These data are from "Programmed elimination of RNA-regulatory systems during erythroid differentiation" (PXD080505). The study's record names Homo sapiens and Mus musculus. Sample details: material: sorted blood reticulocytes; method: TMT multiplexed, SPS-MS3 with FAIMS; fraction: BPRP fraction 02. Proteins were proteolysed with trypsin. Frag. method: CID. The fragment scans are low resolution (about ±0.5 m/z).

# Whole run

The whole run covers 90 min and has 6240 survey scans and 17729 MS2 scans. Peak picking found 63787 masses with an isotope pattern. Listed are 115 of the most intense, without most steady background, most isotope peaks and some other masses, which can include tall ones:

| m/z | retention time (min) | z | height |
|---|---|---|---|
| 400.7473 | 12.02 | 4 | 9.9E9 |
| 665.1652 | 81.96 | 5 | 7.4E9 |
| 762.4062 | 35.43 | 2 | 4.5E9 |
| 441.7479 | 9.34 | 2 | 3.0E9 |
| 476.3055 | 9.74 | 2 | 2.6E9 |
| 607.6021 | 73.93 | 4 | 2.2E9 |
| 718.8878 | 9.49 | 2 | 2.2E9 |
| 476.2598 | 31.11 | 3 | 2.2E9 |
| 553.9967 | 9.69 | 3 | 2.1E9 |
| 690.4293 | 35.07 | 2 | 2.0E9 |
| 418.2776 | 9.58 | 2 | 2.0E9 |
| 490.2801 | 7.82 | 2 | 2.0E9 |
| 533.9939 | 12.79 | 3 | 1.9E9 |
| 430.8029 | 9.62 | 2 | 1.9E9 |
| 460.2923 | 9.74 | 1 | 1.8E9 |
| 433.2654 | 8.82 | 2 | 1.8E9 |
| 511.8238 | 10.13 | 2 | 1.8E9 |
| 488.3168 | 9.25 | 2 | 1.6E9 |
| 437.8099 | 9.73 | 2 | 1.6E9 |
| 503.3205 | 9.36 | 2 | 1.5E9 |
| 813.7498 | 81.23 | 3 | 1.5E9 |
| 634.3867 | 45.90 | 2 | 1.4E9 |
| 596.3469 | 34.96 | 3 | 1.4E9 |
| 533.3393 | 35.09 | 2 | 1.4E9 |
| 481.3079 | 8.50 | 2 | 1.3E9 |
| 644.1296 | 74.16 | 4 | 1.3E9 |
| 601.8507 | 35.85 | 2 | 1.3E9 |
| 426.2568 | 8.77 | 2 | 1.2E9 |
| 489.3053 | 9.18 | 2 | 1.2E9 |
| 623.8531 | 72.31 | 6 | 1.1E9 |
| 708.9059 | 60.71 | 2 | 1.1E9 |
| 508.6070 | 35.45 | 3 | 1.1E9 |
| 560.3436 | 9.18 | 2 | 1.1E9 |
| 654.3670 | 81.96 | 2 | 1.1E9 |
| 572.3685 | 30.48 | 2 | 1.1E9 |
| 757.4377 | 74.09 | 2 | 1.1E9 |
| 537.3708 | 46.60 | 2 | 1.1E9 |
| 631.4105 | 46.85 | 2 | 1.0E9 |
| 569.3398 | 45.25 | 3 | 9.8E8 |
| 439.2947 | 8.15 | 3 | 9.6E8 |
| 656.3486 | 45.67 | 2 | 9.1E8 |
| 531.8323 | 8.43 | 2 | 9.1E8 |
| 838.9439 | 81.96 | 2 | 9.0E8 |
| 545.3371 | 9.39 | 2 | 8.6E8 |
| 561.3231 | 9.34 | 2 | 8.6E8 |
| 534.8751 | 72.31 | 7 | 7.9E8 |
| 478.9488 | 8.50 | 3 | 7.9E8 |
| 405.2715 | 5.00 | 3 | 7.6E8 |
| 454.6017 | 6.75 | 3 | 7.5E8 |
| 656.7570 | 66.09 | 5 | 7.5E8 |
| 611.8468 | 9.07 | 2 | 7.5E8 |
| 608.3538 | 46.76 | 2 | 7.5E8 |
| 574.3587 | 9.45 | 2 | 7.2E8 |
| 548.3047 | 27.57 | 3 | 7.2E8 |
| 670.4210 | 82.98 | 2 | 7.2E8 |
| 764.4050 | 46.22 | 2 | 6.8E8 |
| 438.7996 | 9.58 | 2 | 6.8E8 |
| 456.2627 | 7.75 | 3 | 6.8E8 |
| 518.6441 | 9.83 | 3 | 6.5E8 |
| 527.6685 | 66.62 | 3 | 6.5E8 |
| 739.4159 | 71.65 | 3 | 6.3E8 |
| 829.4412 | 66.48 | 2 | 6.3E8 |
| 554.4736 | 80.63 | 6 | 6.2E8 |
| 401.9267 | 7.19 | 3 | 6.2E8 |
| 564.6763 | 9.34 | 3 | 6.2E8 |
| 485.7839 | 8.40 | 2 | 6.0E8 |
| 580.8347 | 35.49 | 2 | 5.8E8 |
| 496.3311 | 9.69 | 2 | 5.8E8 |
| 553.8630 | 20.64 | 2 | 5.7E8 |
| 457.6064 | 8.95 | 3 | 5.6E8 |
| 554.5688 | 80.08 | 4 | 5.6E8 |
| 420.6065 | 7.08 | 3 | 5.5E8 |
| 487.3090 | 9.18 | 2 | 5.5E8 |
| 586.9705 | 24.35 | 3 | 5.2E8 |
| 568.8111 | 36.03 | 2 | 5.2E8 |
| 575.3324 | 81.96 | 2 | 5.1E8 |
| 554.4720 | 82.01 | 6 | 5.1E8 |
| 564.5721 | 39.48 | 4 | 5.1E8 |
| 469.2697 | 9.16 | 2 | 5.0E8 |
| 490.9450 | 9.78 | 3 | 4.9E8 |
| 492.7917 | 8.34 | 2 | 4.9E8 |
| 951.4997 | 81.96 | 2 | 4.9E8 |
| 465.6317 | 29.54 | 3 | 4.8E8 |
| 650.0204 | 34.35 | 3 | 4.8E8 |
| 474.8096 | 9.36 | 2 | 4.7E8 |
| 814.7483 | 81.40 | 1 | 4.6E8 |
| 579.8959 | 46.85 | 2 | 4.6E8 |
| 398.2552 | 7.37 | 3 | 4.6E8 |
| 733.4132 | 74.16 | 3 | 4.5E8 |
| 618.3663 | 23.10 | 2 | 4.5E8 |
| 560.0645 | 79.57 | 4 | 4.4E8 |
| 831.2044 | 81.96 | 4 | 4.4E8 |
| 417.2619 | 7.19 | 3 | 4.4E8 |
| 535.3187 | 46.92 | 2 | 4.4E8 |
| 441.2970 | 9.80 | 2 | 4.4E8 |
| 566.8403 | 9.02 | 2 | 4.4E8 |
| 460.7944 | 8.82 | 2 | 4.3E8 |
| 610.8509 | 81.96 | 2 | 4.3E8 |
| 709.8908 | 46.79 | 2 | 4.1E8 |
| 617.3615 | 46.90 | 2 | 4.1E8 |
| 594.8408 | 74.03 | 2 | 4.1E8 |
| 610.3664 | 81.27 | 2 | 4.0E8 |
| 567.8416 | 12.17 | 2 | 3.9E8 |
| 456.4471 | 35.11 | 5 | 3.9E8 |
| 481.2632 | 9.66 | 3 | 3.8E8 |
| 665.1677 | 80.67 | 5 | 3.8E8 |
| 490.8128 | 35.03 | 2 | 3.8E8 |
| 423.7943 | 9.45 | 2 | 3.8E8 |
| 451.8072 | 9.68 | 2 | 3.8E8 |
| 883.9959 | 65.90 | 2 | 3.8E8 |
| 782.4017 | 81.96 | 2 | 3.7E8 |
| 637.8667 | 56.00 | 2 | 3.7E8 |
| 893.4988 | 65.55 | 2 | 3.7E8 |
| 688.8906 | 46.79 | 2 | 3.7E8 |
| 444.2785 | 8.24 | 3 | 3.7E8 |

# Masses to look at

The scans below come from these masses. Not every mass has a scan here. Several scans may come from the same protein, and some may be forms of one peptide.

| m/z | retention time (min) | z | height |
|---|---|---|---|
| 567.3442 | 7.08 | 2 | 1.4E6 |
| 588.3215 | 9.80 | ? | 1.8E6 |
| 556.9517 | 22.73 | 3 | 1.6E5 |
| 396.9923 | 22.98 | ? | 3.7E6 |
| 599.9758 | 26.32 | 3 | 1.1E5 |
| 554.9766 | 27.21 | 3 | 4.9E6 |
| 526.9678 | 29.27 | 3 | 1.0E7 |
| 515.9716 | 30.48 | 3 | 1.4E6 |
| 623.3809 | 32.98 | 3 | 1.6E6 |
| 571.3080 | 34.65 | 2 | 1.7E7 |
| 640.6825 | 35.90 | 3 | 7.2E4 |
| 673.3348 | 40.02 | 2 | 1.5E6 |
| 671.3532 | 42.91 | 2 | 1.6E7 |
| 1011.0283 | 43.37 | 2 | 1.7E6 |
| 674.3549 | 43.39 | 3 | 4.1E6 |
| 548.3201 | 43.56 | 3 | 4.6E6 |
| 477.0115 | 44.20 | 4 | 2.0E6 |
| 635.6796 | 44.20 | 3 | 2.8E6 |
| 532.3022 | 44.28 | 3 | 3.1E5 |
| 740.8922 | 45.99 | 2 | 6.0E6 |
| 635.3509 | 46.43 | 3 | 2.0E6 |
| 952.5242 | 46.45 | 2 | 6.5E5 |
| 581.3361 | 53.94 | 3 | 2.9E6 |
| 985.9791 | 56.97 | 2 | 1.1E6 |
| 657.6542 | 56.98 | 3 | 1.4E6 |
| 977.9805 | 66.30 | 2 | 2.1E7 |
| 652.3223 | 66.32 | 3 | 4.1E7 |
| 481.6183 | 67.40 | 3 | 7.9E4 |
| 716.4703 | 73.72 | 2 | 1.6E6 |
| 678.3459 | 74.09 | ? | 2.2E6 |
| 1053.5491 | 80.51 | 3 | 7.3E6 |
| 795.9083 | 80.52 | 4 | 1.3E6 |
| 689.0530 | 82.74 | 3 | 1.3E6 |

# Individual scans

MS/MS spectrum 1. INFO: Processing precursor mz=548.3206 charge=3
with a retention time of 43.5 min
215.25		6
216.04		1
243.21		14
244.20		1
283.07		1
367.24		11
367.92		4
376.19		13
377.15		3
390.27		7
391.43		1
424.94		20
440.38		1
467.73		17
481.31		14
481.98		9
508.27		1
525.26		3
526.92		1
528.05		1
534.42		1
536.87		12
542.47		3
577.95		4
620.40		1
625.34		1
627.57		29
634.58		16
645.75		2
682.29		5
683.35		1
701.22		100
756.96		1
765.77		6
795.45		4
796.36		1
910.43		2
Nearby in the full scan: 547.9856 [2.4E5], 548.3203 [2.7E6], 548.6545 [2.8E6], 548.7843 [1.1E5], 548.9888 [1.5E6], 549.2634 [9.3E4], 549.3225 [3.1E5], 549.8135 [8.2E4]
Annotation: 215.25 -> a2+ | 243.21 -> b2+ | 367.24 -> y2++ | 376.19 -> y1+ | 377.15 -> y1+ isotope | 390.27 -> b3+ | 391.43 -> b3+ isotope | 424.94 -> y3++ | 467.73 -> y7+++ | 481.31 -> y4++ | 536.87 -> y5-H2O++ | 542.47 -> p-H2O+++ | 627.57 -> y6++ | 634.58 -> b8++ | 682.29 -> b5+ | 683.35 -> b5+ isotope | 701.22 -> y7++ | 765.77 -> y8++ | 795.45 -> b6+ | 796.36 -> b6+ isotope | 910.43 -> b7+
Best match: IEFYELDK(tmt)K(tmt)
Probability: 99%
Other possibilities: -
Protein: Phosphomannomutase 2 (Pmm2, Q9Z2M7)

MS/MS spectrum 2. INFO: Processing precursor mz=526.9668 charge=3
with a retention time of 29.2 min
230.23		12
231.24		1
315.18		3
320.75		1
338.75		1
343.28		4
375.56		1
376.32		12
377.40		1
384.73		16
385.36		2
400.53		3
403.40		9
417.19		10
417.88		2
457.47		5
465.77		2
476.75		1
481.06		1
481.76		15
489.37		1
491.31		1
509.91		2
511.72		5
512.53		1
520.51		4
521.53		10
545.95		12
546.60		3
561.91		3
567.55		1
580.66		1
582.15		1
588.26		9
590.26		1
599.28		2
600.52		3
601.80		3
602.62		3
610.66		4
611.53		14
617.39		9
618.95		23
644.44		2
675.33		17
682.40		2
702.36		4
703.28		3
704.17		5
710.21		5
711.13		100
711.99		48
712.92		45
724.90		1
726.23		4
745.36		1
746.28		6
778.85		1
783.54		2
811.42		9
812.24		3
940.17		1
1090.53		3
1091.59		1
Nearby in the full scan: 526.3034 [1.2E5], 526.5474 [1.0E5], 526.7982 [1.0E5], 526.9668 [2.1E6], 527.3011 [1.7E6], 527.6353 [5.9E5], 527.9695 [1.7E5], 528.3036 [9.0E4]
Annotation: 315.18 -> a1+ | 343.28 -> b1+ | 376.32 -> y1+ | 377.40 -> y1+ isotope | 417.19 -> b6++ | 457.47 -> b3+ | 481.76 -> b7++ | 545.95 -> b8++ | 561.91 -> y7++ | 617.39 -> y3+ | 618.95 -> y9++ | 746.28 -> y4+ | 1090.53 -> b8+ | 1091.59 -> b8+ isotope
Best match: (tmt)-LGGPQEEQIK(tmt) plus a sodium ion in place of a proton (+21.982 Da), site not determined
Probability: 40%
Other possibilities: -
Protein: Transaldolase (Taldo1, Q93092), if the peptide is right

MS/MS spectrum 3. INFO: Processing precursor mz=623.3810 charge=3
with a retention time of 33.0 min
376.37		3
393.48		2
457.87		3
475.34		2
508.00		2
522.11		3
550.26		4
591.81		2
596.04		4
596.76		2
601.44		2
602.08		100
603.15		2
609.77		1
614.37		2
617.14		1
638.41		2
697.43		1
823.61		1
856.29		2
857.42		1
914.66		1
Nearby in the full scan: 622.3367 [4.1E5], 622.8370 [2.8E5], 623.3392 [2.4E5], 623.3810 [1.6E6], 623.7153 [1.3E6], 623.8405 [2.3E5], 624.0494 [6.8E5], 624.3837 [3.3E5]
Annotation: 376.37 -> y1+ | 393.48 -> b3++ | 457.87 -> b4++ | 522.11 -> b5++ | 550.26 -> b6++ | 591.81 -> y8++
Best match: (tmt)-K(tmt)VVEQGM(ox)FVK(tmt)
Probability: 90%
Other possibilities: -
Protein: Ubiquitin carboxyl-terminal hydrolase 15 (Usp15, Q8R5H1)

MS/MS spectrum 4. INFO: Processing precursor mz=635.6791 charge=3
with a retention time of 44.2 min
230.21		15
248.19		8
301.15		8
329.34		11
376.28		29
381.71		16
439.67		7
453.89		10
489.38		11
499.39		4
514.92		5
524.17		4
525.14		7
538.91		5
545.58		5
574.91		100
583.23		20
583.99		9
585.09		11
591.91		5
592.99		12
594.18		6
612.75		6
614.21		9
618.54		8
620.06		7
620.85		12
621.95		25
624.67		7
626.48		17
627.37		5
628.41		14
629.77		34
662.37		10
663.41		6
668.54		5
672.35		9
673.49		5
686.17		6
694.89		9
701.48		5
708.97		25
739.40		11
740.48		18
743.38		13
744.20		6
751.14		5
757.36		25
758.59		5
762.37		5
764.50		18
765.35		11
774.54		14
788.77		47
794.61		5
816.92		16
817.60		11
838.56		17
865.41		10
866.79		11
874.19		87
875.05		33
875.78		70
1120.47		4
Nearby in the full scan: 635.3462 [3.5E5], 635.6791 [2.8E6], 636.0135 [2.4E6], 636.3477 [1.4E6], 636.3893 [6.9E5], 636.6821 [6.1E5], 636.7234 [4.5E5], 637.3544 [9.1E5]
Annotation: 329.34 -> b1+ | 376.28 -> y1+ | 489.38 -> y2+ | 499.39 -> b3+ | 574.91 -> y7++ | 583.23 -> b8++ | 626.48 -> y3+ | 627.37 -> y3+ isotope | 628.41 -> b4+ | 629.77 -> p-H2O+++ | 694.89 -> y9-H2O++ | 708.97 -> b10++ | 739.40 -> y10++ or b5-H2O+ | 740.48 -> y4+ | 757.36 -> b5+ | 788.77 -> y11++
Best match: (tmt)-VVAEEAWENHLK(tmt) plus a sodium ion in place of a proton (+21.982 Da), site not determined
Probability: 90%
Other possibilities: -
Protein: Ubiquitin carboxyl-terminal hydrolase 15 (Usp15, Q8R5H1)

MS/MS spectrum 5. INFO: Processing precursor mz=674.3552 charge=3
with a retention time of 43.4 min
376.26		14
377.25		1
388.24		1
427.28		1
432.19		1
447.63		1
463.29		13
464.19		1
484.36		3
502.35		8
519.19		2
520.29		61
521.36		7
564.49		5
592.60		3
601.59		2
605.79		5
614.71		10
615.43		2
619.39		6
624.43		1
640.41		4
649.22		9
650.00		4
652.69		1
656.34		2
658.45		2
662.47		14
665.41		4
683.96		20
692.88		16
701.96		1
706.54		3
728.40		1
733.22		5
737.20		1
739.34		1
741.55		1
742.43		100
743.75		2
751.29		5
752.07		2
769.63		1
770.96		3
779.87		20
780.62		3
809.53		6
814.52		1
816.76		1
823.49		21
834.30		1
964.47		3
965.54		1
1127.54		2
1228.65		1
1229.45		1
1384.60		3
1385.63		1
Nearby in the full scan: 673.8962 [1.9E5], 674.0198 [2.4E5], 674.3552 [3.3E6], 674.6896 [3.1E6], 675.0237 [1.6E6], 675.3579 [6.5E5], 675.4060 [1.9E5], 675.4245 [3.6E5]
Annotation: 376.26 -> y1+ | 377.25 -> y1+ isotope | 463.29 -> y2+ | 502.35 -> y3-H2O+ | 520.29 -> y3+ | 521.36 -> y3+ isotope | 564.49 -> b7++ | 605.79 -> b8-H2O++ | 614.71 -> b8++ | 619.39 -> y4+ | 649.22 -> b9-H2O++ | 658.45 -> b9++ | 692.88 -> b10-H2O++ | 706.54 -> y5+ | 742.43 -> b11-H2O++ | 751.29 -> b11++ | 770.96 -> b12-H2O++ | 779.87 -> b12++ | 823.49 -> b13++ | 964.47 -> b6+ | 965.54 -> b6+ isotope | 1127.54 -> b7+ | 1384.60 -> b10-H2O+ | 1385.63 -> b10-H2O+ isotope
Best match: (tmt)-YVLDDEYTSSVGSK(tmt)
Probability: 99%
Other possibilities: -
Protein: Tyrosine-protein kinase BTK (Btk, P35991)

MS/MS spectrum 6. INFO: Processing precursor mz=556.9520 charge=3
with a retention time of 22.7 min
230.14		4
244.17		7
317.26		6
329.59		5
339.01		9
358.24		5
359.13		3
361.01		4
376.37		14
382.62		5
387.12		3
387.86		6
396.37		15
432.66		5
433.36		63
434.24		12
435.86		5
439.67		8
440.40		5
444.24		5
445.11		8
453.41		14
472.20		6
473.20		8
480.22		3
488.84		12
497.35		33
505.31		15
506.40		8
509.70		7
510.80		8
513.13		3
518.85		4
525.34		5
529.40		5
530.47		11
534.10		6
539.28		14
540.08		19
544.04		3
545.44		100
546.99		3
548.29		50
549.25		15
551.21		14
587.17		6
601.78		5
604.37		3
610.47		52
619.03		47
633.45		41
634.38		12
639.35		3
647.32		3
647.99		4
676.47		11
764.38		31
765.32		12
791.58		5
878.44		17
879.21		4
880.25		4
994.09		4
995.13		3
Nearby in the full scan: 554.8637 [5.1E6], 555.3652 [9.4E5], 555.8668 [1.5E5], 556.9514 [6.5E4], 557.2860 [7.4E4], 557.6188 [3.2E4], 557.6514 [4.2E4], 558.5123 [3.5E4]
Annotation: 339.01 -> y4++ | 358.24 -> b1+ | 376.37 -> y1+ | 396.37 -> y5++ | 433.36 -> y2+ | 434.24 -> y2+ isotope | 453.41 -> y6++ | 497.35 -> b6++ | 505.31 -> b2+ | 518.85 -> y7++ | 530.47 -> y3-H2O+ | 548.29 -> y3+ | 549.25 -> y3+ isotope | 551.21 -> p-H2O+++ | 619.03 -> b8++ | 633.45 -> b3+ | 634.38 -> b3+ isotope | 676.47 -> y4+ | 764.38 -> b4+ | 765.32 -> b4+ isotope | 791.58 -> y5+ | 878.44 -> b5+
Best match: (tmt)-QFQMNDQDGK(tmt)
Probability: 99%
Other possibilities: -
Protein: Protein PRRC2B (Prrc2b, Q7TPM1)

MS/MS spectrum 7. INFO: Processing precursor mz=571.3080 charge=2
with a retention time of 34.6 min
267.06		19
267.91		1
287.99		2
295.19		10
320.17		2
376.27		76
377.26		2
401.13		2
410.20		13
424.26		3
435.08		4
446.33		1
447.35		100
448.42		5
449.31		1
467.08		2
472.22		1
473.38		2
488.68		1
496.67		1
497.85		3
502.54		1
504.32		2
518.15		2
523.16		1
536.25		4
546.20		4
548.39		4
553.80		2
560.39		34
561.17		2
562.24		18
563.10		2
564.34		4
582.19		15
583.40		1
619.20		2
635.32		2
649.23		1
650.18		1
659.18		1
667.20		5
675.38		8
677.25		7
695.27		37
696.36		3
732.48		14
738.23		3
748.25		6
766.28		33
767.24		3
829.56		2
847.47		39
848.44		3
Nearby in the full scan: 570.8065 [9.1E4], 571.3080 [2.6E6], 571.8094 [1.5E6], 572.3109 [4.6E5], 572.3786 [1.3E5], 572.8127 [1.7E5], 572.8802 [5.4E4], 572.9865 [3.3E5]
Annotation: 267.06 -> a2+ | 295.19 -> b2+ | 376.27 -> y1+ | 377.26 -> y1+ isotope | 410.20 -> b3+ | 424.26 -> y6++ | 447.35 -> y2+ | 448.42 -> y2+ isotope | 497.85 -> y7++ | 560.39 -> y3+ | 562.24 -> p-H2O++ | 564.34 -> b5-H2O+ | 582.19 -> b5+ | 675.38 -> y4+ | 677.25 -> b6-H2O+ | 695.27 -> b6+ | 696.36 -> b6+ isotope | 732.48 -> y5+ | 748.25 -> b7-H2O+ | 766.28 -> b7+ | 767.24 -> b7+ isotope | 847.47 -> y6+ | 848.44 -> y6+ isotope
Best match: FFDGDLAK(tmt)
Probability: 99%
Other possibilities: -
Protein: Glucosamine-6-phosphate deaminase 1 (Gnpda1, O88958)

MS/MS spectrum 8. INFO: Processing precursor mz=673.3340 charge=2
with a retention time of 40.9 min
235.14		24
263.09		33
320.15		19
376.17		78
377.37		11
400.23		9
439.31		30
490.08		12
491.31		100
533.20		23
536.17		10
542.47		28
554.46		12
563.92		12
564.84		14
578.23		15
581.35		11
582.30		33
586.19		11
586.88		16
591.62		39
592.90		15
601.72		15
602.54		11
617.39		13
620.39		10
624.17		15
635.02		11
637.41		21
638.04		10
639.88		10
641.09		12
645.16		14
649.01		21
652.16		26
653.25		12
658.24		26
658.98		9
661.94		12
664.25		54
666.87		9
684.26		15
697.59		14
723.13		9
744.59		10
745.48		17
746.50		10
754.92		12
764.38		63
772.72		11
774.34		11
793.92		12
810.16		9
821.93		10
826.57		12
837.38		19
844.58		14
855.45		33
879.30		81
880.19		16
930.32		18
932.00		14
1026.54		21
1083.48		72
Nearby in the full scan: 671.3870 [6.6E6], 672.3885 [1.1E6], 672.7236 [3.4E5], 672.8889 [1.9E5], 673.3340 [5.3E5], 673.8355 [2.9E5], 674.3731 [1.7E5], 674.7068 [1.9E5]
Annotation: 235.14 -> a2+ | 263.09 -> b2+ | 320.15 -> b3+ | 376.17 -> y1+ | 491.31 -> y2+ | 542.47 -> y7++ | 582.30 -> b5+ | 591.62 -> y8++ | 664.25 -> p-H2O++ | 764.38 -> y4+ | 837.38 -> b7-H2O+ | 855.45 -> b7+ | 879.30 -> y5+ | 880.19 -> y5+ isotope | 1026.54 -> y6+ | 1083.48 -> y7+
Best match: YVGFDSWDK(tmt)
Probability: 99%
Other possibilities: -
Protein: Ubiquitin carboxyl-terminal hydrolase 15 (Usp15, Q8R5H1)

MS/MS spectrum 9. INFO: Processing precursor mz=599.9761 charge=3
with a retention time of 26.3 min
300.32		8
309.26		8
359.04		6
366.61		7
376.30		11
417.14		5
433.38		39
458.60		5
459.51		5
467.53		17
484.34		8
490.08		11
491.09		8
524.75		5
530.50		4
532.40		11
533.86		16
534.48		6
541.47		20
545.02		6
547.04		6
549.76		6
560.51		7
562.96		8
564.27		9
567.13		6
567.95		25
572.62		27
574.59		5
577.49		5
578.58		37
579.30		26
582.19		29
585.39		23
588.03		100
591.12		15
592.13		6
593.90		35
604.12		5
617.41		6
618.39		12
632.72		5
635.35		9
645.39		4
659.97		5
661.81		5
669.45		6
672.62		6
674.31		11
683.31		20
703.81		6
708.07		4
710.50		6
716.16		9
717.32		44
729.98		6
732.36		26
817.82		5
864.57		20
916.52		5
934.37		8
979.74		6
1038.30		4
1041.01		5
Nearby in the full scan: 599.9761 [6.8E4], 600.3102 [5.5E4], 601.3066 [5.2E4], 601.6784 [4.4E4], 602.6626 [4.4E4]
Annotation: 376.30 -> y1+ | 433.38 -> y2+ | 467.53 -> y7++ | 490.08 -> b7++ | 532.40 -> y8-H2O++ | 533.86 -> b8++ | 534.48 -> y3+ | 541.47 -> y8++ | 591.12 -> y9++ | 593.90 -> p-H2O+++ | 618.39 -> b4+ | 635.35 -> y4+ | 674.31 -> b11-H2O++ | 683.31 -> b11++ | 717.32 -> b5+ | 732.36 -> y5+ | 864.57 -> b6+ | 934.37 -> y7+
Best match: (tmt)-SMVAVM(ox)DSD(-h2o)TTGK(tmt)
Probability: 65%
Other possibilities: (tmt)-SMVAVM(ox)DSDT(-h2o)TGK(tmt) - 10%; (tmt)-SMVAVM(ox)DS(-h2o)DTTGK(tmt) - 10%
Too few site-determining ions to place the modification firmly.
Protein: Calpain small subunit 1 (Capns1, O88456)

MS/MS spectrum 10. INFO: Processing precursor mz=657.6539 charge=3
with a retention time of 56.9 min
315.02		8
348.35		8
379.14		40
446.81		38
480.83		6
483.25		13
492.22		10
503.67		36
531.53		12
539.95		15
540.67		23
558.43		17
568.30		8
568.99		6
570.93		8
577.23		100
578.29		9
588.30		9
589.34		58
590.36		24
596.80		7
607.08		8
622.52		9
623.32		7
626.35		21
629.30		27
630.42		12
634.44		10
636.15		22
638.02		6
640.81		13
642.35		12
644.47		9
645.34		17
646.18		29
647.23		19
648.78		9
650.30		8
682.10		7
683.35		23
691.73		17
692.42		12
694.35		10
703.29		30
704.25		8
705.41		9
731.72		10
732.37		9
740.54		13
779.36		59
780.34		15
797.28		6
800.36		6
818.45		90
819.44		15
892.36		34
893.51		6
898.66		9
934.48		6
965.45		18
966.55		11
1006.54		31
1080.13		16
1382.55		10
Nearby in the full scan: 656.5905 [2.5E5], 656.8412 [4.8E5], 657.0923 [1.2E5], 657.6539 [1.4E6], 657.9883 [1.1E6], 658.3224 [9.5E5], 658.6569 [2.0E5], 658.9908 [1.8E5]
Annotation: 379.14 -> y3+ | 446.81 -> b5++ | 483.25 -> y8++ | 492.22 -> y4+ | 503.67 -> b6++ | 540.67 -> y9++ | 568.30 -> b7-H2O++ | 577.23 -> b7++ | 589.34 -> y5+ | 590.36 -> y5+ isotope | 596.80 -> y10++ | 650.30 -> b3+ | 691.73 -> b9++ | 703.29 -> y6+ | 704.25 -> y6+ isotope | 740.54 -> b10++ | 779.36 -> b4+ | 780.34 -> b4+ isotope | 800.36 -> y7-H2O+ | 818.45 -> y7+ | 819.44 -> y7+ isotope | 892.36 -> b5+ | 893.51 -> b5+ isotope | 965.45 -> y8+ | 966.55 -> y8+ isotope | 1006.54 -> b6+ | 1382.55 -> b9+
Best match: (tmt)-YQEELNFDNPLGM(ox)R
Probability: 99%
Other possibilities: -
Protein: Ubiquitin carboxyl-terminal hydrolase 15 (Usp15, Q8R5H1)

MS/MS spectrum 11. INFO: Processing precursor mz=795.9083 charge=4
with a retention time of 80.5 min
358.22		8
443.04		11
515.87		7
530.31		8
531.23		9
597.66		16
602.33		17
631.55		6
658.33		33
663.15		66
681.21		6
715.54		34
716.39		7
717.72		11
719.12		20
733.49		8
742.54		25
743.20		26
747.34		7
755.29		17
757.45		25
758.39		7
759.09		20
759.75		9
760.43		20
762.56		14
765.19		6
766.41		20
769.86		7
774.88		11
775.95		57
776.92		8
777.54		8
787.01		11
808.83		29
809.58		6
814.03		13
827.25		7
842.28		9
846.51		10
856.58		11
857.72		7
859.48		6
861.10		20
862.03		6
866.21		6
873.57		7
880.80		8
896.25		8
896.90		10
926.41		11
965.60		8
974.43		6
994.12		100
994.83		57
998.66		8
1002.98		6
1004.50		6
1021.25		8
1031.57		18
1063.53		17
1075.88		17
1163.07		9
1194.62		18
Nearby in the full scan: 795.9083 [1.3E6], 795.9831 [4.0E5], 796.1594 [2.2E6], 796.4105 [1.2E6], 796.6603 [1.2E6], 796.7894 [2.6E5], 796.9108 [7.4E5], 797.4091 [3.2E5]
Annotation: 530.31 -> y6+ | 531.23 -> b3+ | 602.33 -> b4+ | 658.33 -> y8+ | 663.15 -> y20+++ | 715.54 -> b5+ | 716.39 -> b5+ isotope | 757.45 -> y9+ | 758.39 -> y9+ isotope | 846.51 -> y17++ | 856.58 -> y10+ | 857.72 -> y10+ isotope | 873.57 -> b14-H2O++ | 896.25 -> y18++ | 994.12 -> y20++ | 1031.57 -> b8+ | 1075.88 -> y21++ | 1163.07 -> b19++ | 1194.62 -> b9+
Best match: (tmt)-VSDAISTQYPVVDHEFDAVVVGAGGAGLR, carrying a sodium ion in place of a proton (+21.982 Da) at an undetermined site
Probability: 40%
Other possibilities: -
Protein: Succinate dehydrogenase [ubiquinone] flavoprotein subunit, mitochondrial (Sdha, Q8K2B3), if the peptide is right

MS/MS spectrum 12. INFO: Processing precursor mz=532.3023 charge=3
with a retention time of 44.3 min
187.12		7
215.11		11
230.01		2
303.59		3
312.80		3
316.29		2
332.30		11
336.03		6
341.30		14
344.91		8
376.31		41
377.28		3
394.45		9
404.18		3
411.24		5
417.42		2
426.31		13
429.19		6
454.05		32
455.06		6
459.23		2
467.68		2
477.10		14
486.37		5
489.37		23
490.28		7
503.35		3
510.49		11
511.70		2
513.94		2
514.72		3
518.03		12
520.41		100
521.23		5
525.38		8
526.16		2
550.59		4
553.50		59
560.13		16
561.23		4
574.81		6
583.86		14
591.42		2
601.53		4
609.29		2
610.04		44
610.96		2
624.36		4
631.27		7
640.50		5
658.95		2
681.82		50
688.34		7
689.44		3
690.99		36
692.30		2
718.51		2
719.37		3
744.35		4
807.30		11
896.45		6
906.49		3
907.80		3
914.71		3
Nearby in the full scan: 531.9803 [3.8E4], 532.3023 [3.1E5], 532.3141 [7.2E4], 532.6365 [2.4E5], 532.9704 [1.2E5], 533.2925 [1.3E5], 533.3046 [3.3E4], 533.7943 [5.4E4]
Annotation: 187.12 -> a2+ | 215.11 -> b2+ | 316.29 -> b3+ | 341.30 -> y4++ | 376.31 -> y1+ | 377.28 -> y1+ isotope | 411.24 -> b4-H2O+ | 426.31 -> y6++ | 429.19 -> b4+ | 477.10 -> y7++ or y2+ | 510.49 -> b5-H2O+ | 560.13 -> b11++ | 583.86 -> y9++ | 610.04 -> b12++ | 624.36 -> y3+ | 640.50 -> y10++ | 690.99 -> y11++ | 744.35 -> b7+
Best match: TLTIVDTGIGM(ox)TK(tmt)
Probability: 50%
Other possibilities: TLTLVDTGIGM(ox)TK(tmt) - 50%
The sequence fits with Ile and with Leu.
Protein: Heat shock protein HSP 90-alpha (Hsp90aa1, P07901) (or a close relative)

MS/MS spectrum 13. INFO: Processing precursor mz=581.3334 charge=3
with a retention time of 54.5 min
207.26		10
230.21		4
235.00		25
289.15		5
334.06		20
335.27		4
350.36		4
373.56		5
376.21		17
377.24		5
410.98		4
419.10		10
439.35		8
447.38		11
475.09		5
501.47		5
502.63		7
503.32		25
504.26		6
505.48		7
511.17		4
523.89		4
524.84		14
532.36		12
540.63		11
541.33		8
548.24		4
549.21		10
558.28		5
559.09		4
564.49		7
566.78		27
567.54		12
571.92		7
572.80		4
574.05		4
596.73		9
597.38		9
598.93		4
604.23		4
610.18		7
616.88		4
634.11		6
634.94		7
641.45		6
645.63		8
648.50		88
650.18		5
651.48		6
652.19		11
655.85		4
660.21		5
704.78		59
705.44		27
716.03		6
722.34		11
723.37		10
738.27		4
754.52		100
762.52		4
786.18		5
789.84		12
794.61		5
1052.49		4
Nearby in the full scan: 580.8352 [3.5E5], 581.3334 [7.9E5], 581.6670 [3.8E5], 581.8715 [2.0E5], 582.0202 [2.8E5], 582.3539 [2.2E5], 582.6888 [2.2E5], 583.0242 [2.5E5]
Annotation: 235.00 -> b2+ | 334.06 -> b3+ | 447.38 -> b4+ | 532.36 -> y2+ | 548.24 -> b9++ | 566.78 -> y7++ | 596.73 -> b10-H2O++ | 610.18 -> b5+ | 648.50 -> y8++ | 704.78 -> y9++ | 738.27 -> b6+ | 754.52 -> y10++ | 789.84 -> y11++ | 794.61 -> y4+
Best match: YAVLYQPLFDK(tmt)R
Probability: 99%
Other possibilities: -
Protein: Nucleosome assembly protein 1-like 1 (Nap1l1, P28656)

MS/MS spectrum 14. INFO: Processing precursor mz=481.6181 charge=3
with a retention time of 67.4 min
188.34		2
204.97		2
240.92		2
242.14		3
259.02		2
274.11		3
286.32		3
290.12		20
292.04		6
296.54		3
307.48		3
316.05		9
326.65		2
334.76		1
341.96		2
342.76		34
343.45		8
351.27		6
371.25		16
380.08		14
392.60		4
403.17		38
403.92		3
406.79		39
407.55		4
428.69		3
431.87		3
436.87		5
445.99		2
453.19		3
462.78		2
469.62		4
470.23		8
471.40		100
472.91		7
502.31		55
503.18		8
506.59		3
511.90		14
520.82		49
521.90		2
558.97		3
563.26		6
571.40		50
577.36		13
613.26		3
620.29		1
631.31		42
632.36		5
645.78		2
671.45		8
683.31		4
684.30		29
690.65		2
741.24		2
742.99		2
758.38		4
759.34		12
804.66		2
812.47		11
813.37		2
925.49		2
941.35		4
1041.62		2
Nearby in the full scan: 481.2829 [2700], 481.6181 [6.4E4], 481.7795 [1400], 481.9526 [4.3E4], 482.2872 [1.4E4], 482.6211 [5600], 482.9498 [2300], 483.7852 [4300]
Annotation: 290.12 -> y2+ | 316.05 -> y5++ | 342.76 -> b4++ | 371.25 -> y6-H2O++ | 380.08 -> y6++ | 403.17 -> y3+ | 406.79 -> b5++ | 436.87 -> y7++ | 471.40 -> b6++ | 502.31 -> y4+ | 503.18 -> y4+ isotope | 511.90 -> b7-H2O++ | 520.82 -> b7++ | 571.40 -> b3+ | 577.36 -> b8++ | 613.26 -> y5-H2O+ | 631.31 -> y5+ | 632.36 -> y5+ isotope | 684.30 -> b4+ | 759.34 -> y6+ | 812.47 -> b5+ | 813.37 -> b5+ isotope
Best match: (tmt)-VLELQEVIDR
Probability: 99%
Other possibilities: -
Protein: Liprin-alpha 1 (Ppfia1, B8QI33)

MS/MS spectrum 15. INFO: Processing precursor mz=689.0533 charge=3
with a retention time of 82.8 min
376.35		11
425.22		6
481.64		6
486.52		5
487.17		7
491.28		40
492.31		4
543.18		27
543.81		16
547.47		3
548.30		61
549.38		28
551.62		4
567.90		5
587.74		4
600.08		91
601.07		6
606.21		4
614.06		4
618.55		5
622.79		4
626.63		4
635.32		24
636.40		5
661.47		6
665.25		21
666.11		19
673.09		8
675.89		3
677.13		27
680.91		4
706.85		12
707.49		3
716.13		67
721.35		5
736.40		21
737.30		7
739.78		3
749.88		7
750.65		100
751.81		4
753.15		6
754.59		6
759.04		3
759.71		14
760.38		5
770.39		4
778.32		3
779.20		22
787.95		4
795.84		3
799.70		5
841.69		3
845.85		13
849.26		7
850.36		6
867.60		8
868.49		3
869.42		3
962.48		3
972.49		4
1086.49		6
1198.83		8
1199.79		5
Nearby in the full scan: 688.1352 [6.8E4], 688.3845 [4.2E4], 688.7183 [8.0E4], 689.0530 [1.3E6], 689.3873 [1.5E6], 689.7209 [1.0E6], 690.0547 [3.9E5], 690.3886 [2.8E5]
Annotation: 376.35 -> y1+ | 491.28 -> y2+ | 492.31 -> y2+ isotope | 543.18 -> b7++ | 547.47 -> y8++ | 548.30 -> y3+ | 549.38 -> y3+ isotope | 600.08 -> b8++ | 635.32 -> y4+ | 636.40 -> y4+ isotope | 665.25 -> b9++ | 706.85 -> b10-H2O++ | 716.13 -> b10++ | 736.40 -> y5+ | 737.30 -> y5+ isotope | 750.65 -> b11-H2O++ | 759.71 -> b11++ | 779.20 -> b12-H2O++ | 787.95 -> b12++ | 845.85 -> b13++ | 962.48 -> y7-H2O+ | 972.49 -> b6+ | 1198.83 -> b8+ | 1199.79 -> b8+ isotope
Best match: (tmt)-LQQELMILMTSGDK(tmt)
Probability: 99%
Other possibilities: -
Protein: Ubiquitin-conjugating enzyme E2 C (Ube2c, Q9D1C1)

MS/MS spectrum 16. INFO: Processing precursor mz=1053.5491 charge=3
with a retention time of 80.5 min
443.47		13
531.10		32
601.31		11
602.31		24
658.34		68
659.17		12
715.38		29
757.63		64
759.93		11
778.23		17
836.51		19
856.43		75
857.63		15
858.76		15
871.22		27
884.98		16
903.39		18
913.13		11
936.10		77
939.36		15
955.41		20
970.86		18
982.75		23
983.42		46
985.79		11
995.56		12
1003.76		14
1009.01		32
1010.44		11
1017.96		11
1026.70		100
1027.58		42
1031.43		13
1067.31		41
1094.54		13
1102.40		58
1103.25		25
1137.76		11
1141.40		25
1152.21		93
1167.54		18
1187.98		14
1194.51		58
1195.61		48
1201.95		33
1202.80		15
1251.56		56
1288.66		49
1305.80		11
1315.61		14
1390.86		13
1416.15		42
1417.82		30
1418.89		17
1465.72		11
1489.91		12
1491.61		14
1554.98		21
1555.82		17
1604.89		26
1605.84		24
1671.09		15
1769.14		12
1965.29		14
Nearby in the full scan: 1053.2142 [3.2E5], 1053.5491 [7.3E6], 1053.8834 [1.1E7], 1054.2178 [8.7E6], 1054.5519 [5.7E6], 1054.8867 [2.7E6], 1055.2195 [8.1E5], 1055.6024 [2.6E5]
Annotation: 531.10 -> b3+ | 601.31 -> y7+ | 602.31 -> b4+ | 658.34 -> y8+ | 659.17 -> y8+ isotope | 715.38 -> b5+ | 757.63 -> y9+ | 778.23 -> y16++ | 856.43 -> y10+ | 884.98 -> y18++ | 903.39 -> b7+ | 936.10 -> b15++ | 955.41 -> y11+ | 983.42 -> y20++ | 1026.70 -> y12+ | 1027.58 -> y12+ isotope | 1031.43 -> b8+ | 1067.31 -> b17++ | 1102.40 -> b18++ | 1141.40 -> y13+ | 1152.21 -> b19++ | 1194.51 -> b9+ | 1195.61 -> b9+ isotope | 1201.95 -> b20++ | 1251.56 -> b21++ | 1288.66 -> y14+ | 1305.80 -> y26-H2O++ | 1315.61 -> b23++ | 1390.86 -> b11+ | 1416.15 -> y28++ | 1417.82 -> y15+ | 1418.89 -> y15+ isotope | 1489.91 -> b12+ | 1554.98 -> y16+ | 1555.82 -> y16+ isotope | 1604.89 -> b13+ | 1605.84 -> b13+ isotope
Best match: (tmt)-VSDAISTQYPVVDHEFDAVVVGAGGAGLR
Probability: 99%
Other possibilities: -
Protein: Succinate dehydrogenase [ubiquinone] flavoprotein subunit, mitochondrial (Sdha, Q8K2B3)

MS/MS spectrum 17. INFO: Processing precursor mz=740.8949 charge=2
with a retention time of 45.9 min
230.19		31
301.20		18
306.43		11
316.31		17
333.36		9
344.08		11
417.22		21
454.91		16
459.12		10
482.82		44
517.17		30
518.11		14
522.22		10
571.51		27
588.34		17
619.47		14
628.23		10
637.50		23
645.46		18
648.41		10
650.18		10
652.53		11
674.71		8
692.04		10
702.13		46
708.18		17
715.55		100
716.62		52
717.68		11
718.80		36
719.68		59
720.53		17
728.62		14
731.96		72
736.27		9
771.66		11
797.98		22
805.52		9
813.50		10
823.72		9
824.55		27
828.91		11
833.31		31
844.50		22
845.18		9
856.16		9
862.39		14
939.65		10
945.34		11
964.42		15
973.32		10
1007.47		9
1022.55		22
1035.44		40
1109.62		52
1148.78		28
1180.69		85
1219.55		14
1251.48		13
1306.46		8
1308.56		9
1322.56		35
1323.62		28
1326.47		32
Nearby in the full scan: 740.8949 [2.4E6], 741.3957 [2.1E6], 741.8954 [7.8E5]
Annotation: 301.20 -> b1+ | 333.36 -> y3+ | 459.12 -> b3+ | 517.17 -> y5+ | 518.11 -> y5+ isotope | 619.47 -> b4+ | 648.41 -> y6+ | 731.96 -> p-H2O++ | 833.31 -> b6+ | 844.50 -> y8-H2O+ | 862.39 -> y8+ | 964.42 -> b7+ | 1022.55 -> y9+ | 1035.44 -> b8+ | 1109.62 -> y10+ | 1148.78 -> b9+ | 1180.69 -> y11+ | 1219.55 -> b10+
Best match: (tmt)-AASC(cam)TLMALASR
Probability: 99%
Other possibilities: -
Protein: Large neutral amino acids transporter small subunit 3 (Slc43a1, Q8BSM7)

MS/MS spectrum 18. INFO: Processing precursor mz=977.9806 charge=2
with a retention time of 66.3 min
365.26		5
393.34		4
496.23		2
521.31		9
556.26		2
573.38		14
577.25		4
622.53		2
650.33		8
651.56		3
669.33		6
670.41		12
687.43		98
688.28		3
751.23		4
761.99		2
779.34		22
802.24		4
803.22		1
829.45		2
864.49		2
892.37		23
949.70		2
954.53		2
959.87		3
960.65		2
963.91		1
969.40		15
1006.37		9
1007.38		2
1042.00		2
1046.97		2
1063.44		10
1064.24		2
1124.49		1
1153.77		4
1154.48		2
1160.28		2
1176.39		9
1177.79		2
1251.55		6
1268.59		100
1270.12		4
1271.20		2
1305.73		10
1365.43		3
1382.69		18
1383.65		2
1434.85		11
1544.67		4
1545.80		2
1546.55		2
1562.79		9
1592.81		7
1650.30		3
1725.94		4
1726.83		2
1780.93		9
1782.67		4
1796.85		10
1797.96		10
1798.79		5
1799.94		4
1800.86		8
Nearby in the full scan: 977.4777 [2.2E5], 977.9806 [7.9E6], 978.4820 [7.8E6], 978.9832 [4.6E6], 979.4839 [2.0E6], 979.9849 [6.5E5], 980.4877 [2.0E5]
Against scan 10, this peptide measures about 15.99 Da lighter. Recurring here: scan 10's b3+, b4+, b5+, b6+ and b9+. Moved by the same mass: that scan's y5+ to 573.38, y6+ to 687.43, y7+ to 802.24.
Annotation: 365.26 -> a1+ | 393.34 -> b1+ | 521.31 -> b2+ | 556.26 -> y5-NH3+ | 573.38 -> y5+ | 622.53 -> a3+ | 650.33 -> b3+ | 669.33 -> y6-H2O+ | 670.41 -> y6-NH3+ | 687.43 -> y6+ | 688.28 -> y6+ isotope | 751.23 -> a4+ | 779.34 -> b4+ | 802.24 -> y7+ | 803.22 -> y7+ isotope | 892.37 -> b5+ | 1006.37 -> b6+ | 1007.38 -> b6+ isotope | 1063.44 -> y9+ | 1153.77 -> b7+ | 1176.39 -> y10+ | 1251.55 -> b8-NH3+ | 1268.59 -> b8+ | 1305.73 -> y11+ | 1382.69 -> b9+ | 1383.65 -> b9+ isotope | 1434.85 -> y12+ | 1544.67 -> y13-H2O+ | 1562.79 -> y13+ | 1592.81 -> b11+ | 1780.93 -> b13+
Best match: (tmt)-YQEELNFDNPLGMR
Probability: 99%
Other possibilities: -
Protein: Ubiquitin carboxyl-terminal hydrolase 15 (Usp15, Q8R5H1)

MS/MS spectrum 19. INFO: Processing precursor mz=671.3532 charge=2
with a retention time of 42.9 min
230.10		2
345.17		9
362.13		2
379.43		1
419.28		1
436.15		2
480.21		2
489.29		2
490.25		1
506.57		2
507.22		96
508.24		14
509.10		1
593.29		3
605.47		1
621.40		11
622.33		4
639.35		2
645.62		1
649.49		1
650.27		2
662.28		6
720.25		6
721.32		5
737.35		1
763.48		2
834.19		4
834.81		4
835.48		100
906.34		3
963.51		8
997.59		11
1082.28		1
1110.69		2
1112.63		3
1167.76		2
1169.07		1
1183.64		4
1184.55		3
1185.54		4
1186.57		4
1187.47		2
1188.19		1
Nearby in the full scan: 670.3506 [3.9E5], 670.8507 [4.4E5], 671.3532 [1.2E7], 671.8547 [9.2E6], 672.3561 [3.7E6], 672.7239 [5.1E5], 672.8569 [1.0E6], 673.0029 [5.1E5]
Annotation: 345.17 -> b1+ | 489.29 -> y5-H2O+ | 507.22 -> y5+ | 593.29 -> a3+ | 621.40 -> b3+ | 662.28 -> p-H2O++ | 720.25 -> b4+ | 835.48 -> b5+ | 906.34 -> b6+ | 963.51 -> b7+ | 997.59 -> y9+ | 1110.69 -> b8+ | 1167.76 -> b9+
Best match: (tmt)-DYIVDAGFGR
Probability: 99%
Other possibilities: -
Protein: Arylamine N-acetyltransferase 2 (Nat2, P50295)

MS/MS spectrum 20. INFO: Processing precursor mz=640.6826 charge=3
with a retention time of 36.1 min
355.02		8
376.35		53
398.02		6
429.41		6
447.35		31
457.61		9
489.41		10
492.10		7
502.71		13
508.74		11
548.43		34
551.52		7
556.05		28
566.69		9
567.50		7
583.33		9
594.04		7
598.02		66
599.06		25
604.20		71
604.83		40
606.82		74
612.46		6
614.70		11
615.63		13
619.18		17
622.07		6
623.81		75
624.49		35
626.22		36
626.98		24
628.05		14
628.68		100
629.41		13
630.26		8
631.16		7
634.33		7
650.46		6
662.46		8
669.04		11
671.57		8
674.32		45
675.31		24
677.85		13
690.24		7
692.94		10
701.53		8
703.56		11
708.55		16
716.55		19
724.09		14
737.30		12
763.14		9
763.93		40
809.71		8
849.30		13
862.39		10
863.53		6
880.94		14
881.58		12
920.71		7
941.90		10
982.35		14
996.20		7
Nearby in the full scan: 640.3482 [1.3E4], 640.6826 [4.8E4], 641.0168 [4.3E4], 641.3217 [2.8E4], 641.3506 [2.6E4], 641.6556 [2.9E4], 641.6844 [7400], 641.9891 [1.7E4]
Annotation: 355.02 -> y4++ | 376.35 -> y1+ | 429.41 -> y2-H2O+ | 447.35 -> y2+ | 492.10 -> b7++ | 548.43 -> y3+ | 598.02 -> b9-H2O++ | 606.82 -> b9++ | 623.81 -> y9++ | 674.32 -> b4+ | 675.31 -> b4+ isotope | 708.55 -> y4+ | 737.30 -> b11++ | 763.93 -> b12-H2O++
Best match: (tmt)-LLAM(ox)PPNETC(cam)TAK(tmt)
Probability: 99%
Other possibilities: -
Protein: HBS1-like protein (Hbs1l, Q69ZS7)

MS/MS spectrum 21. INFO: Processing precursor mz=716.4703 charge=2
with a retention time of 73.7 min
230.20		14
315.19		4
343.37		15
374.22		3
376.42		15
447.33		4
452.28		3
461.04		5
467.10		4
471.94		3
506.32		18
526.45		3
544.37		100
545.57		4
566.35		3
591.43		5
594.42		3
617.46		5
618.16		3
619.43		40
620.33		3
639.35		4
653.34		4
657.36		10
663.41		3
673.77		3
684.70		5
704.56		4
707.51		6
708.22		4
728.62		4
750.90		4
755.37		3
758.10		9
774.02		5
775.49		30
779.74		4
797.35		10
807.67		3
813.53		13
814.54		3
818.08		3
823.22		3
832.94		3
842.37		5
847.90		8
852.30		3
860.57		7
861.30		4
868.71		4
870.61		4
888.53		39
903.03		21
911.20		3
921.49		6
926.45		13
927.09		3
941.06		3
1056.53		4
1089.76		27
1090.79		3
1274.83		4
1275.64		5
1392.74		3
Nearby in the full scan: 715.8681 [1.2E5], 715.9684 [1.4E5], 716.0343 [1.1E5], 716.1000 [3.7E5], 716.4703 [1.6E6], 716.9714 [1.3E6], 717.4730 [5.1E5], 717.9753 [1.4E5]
Annotation: 315.19 -> a1+ | 343.37 -> b1+ | 376.42 -> y1+ | 447.33 -> y2+ | 506.32 -> b2+ | 526.45 -> y3-H2O+ | 544.37 -> y3+ | 591.43 -> a3+ | 619.43 -> b3+ | 620.33 -> b3+ isotope | 657.36 -> y4+ | 707.51 -> p-H2O++ | 775.49 -> b5+ | 813.53 -> y6+ | 814.54 -> y6+ isotope | 860.57 -> a6+ | 870.61 -> b6-H2O+ | 888.53 -> b6+ | 926.45 -> y7+ | 1056.53 -> b8+ | 1089.76 -> y8+ | 1090.79 -> y8+ isotope
Best match: (tmt)-IYLVGLPAK(tmt)
Probability: 99%
Other possibilities: -
Protein: Protein mono-ADP-ribosyltransferase PARP14 (Parp14, Q2EMV9)

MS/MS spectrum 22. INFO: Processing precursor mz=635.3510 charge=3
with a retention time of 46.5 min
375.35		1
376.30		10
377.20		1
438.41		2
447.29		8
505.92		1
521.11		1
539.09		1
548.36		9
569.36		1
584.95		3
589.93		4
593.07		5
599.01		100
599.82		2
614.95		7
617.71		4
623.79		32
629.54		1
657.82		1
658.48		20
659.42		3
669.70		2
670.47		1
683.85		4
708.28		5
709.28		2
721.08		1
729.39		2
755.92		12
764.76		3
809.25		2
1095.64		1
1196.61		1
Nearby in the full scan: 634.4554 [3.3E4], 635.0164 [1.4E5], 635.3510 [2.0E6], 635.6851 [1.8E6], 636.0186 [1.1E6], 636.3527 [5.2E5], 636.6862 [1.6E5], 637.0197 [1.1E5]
Relative to scan 20, the neutral mass is about 15.99 Da lighter. Recurring here: scan 20's y1+, y2+, y3+, y4+ and y9++. Moved by the same mass, divided by the ion's charge: that scan's b4+ to 658.48, b9++ to 599.01.
Annotation: 376.30 -> y1+ | 377.20 -> y1+ isotope | 438.41 -> b2-H2O+ | 447.29 -> y2+ | 548.36 -> y3+ | 589.93 -> b9-H2O++ | 599.01 -> b9++ | 614.95 -> y9-H2O++ | 623.79 -> y9++ | 658.48 -> b4+ | 659.42 -> b4+ isotope | 669.70 -> b10-H2O++ | 708.28 -> y4+ | 709.28 -> y4+ isotope | 755.92 -> b12-H2O++ | 764.76 -> b12++ | 1095.64 -> b8+
Best match: (tmt)-LLAMPPNETC(cam)TAK(tmt)
Probability: 99%
Other possibilities: -
Protein: HBS1-like protein (Hbs1l, Q69ZS7)

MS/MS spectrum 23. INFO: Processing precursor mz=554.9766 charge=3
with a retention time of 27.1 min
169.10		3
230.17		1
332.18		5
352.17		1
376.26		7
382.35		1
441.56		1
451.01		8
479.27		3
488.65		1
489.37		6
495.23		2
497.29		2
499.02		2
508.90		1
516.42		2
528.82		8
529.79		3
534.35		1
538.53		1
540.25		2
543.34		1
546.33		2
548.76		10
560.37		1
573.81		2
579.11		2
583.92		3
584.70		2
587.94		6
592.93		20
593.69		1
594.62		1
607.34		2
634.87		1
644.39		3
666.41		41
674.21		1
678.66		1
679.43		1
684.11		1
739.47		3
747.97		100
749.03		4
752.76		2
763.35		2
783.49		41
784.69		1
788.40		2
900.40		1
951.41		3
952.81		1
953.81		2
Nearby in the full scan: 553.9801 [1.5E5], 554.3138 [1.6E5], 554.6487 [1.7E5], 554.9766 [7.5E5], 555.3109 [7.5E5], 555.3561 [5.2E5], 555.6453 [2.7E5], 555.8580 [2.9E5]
Annotation: 169.10 -> b2+ | 332.18 -> b3+ | 376.26 -> y1+ | 451.01 -> y6++ | 479.27 -> b4+ | 489.37 -> y2+ | 499.02 -> y10+++ | 528.82 -> y7++ | 548.76 -> p-H2O+++ | 583.92 -> y8-H2O++ | 587.94 -> b10++ | 592.93 -> y8++ | 644.39 -> b11++ | 666.41 -> y9++ | 747.97 -> y10++ | 763.35 -> b6+ | 783.49 -> y11++
Best match: PAYFQRPENALK(tmt)
Probability: 99%
Other possibilities: -
Protein: Eukaryotic translation initiation factor 3 subunit A (Eif3a, P23116)

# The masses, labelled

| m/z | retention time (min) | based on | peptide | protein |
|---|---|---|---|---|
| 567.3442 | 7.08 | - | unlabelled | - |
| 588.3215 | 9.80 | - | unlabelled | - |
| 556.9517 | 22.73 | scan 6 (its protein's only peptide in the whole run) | (tmt)-QFQMNDQDGK(tmt) | Prrc2b (rests on one peptide) |
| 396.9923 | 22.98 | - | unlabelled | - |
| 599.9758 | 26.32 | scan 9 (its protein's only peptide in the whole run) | (tmt)-SMVAVM(ox)DSD(-h2o)TTGK(tmt) (site uncertain) | Capns1 (rests on one peptide) |
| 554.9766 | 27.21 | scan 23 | PAYFQRPENALK(tmt) | Eif3a |
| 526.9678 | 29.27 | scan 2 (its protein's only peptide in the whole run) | (tmt)-LGGPQEEQIK(tmt), carrying a sodium ion in place of a proton (+21.982 Da) at an undetermined site (only a guess) | Taldo1, if the peptide is right (rests on one peptide) |
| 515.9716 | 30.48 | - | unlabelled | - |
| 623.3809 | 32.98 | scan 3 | (tmt)-K(tmt)VVEQGM(ox)FVK(tmt) | Usp15 |
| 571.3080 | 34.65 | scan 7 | FFDGDLAK(tmt) | Gnpda1 |
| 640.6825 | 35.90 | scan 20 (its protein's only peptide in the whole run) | (tmt)-LLAM(ox)PPNETC(cam)TAK(tmt) | Hbs1l (rests on one peptide) |
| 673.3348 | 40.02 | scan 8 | YVGFDSWDK(tmt) | Usp15 |
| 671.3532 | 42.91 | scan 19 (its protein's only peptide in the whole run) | (tmt)-DYIVDAGFGR | Nat2 (rests on one peptide) |
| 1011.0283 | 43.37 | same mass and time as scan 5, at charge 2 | (tmt)-YVLDDEYTSSVGSK(tmt) | Btk |
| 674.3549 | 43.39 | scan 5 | (tmt)-YVLDDEYTSSVGSK(tmt) | Btk |
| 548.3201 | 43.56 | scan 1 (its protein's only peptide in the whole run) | IEFYELDK(tmt)K(tmt) | Pmm2 (rests on one peptide) |
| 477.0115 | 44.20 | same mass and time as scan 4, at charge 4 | (tmt)-VVAEEAWENHLK(tmt) plus a sodium ion in place of a proton (+21.982 Da), site not determined | Usp15 |
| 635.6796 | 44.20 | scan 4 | (tmt)-VVAEEAWENHLK(tmt) + a sodium ion in place of a proton (+21.982 Da) (site open) | Usp15 |
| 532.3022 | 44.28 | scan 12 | TLTIVDTGIGM(ox)TK(tmt) (I or L uncertain) | Hsp90aa1 (or a close relative) |
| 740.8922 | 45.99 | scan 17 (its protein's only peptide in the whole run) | (tmt)-AASC(cam)TLMALASR | Slc43a1 (rests on one peptide) |
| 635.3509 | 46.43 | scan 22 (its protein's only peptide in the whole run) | (tmt)-LLAMPPNETC(cam)TAK(tmt) | Hbs1l (rests on one peptide) |
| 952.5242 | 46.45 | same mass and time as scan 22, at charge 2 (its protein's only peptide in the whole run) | (tmt)-LLAMPPNETC(cam)TAK(tmt) | Hbs1l (rests on one peptide) |
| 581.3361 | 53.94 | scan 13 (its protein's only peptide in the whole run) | YAVLYQPLFDK(tmt)R | Nap1l1 (rests on one peptide) |
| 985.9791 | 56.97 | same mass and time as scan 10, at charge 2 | (tmt)-YQEELNFDNPLGM(ox)R | Usp15 |
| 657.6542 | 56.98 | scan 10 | (tmt)-YQEELNFDNPLGM(ox)R | Usp15 |
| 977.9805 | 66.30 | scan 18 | (tmt)-YQEELNFDNPLGMR | Usp15 |
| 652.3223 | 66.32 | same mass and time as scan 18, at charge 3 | (tmt)-YQEELNFDNPLGMR | Usp15 |
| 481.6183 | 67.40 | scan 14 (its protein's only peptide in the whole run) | (tmt)-VLELQEVIDR | Ppfia1 (rests on one peptide) |
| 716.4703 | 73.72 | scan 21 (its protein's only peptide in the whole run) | (tmt)-IYLVGLPAK(tmt) | Parp14 (rests on one peptide) |
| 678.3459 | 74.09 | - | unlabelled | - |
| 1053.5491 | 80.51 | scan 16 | (tmt)-VSDAISTQYPVVDHEFDAVVVGAGGAGLR | Sdha |
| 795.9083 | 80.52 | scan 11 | (tmt)-VSDAISTQYPVVDHEFDAVVVGAGGAGLR and a sodium ion in place of a proton (+21.982 Da), position not fixed by the fragments (only a guess) | Sdha, if the peptide is right |
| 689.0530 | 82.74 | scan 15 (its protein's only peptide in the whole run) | (tmt)-LQQELMILMTSGDK(tmt) | Ube2c (rests on one peptide) |

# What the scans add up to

- Scans 3, 4, 8, 10 and 18: 4 peptides of Ubiquitin carboxyl-terminal hydrolase 15 (Usp15, Q8R5H1). These scans cover residues 44-52, 116-125, 322-335 and 417-428 of its 981 residues.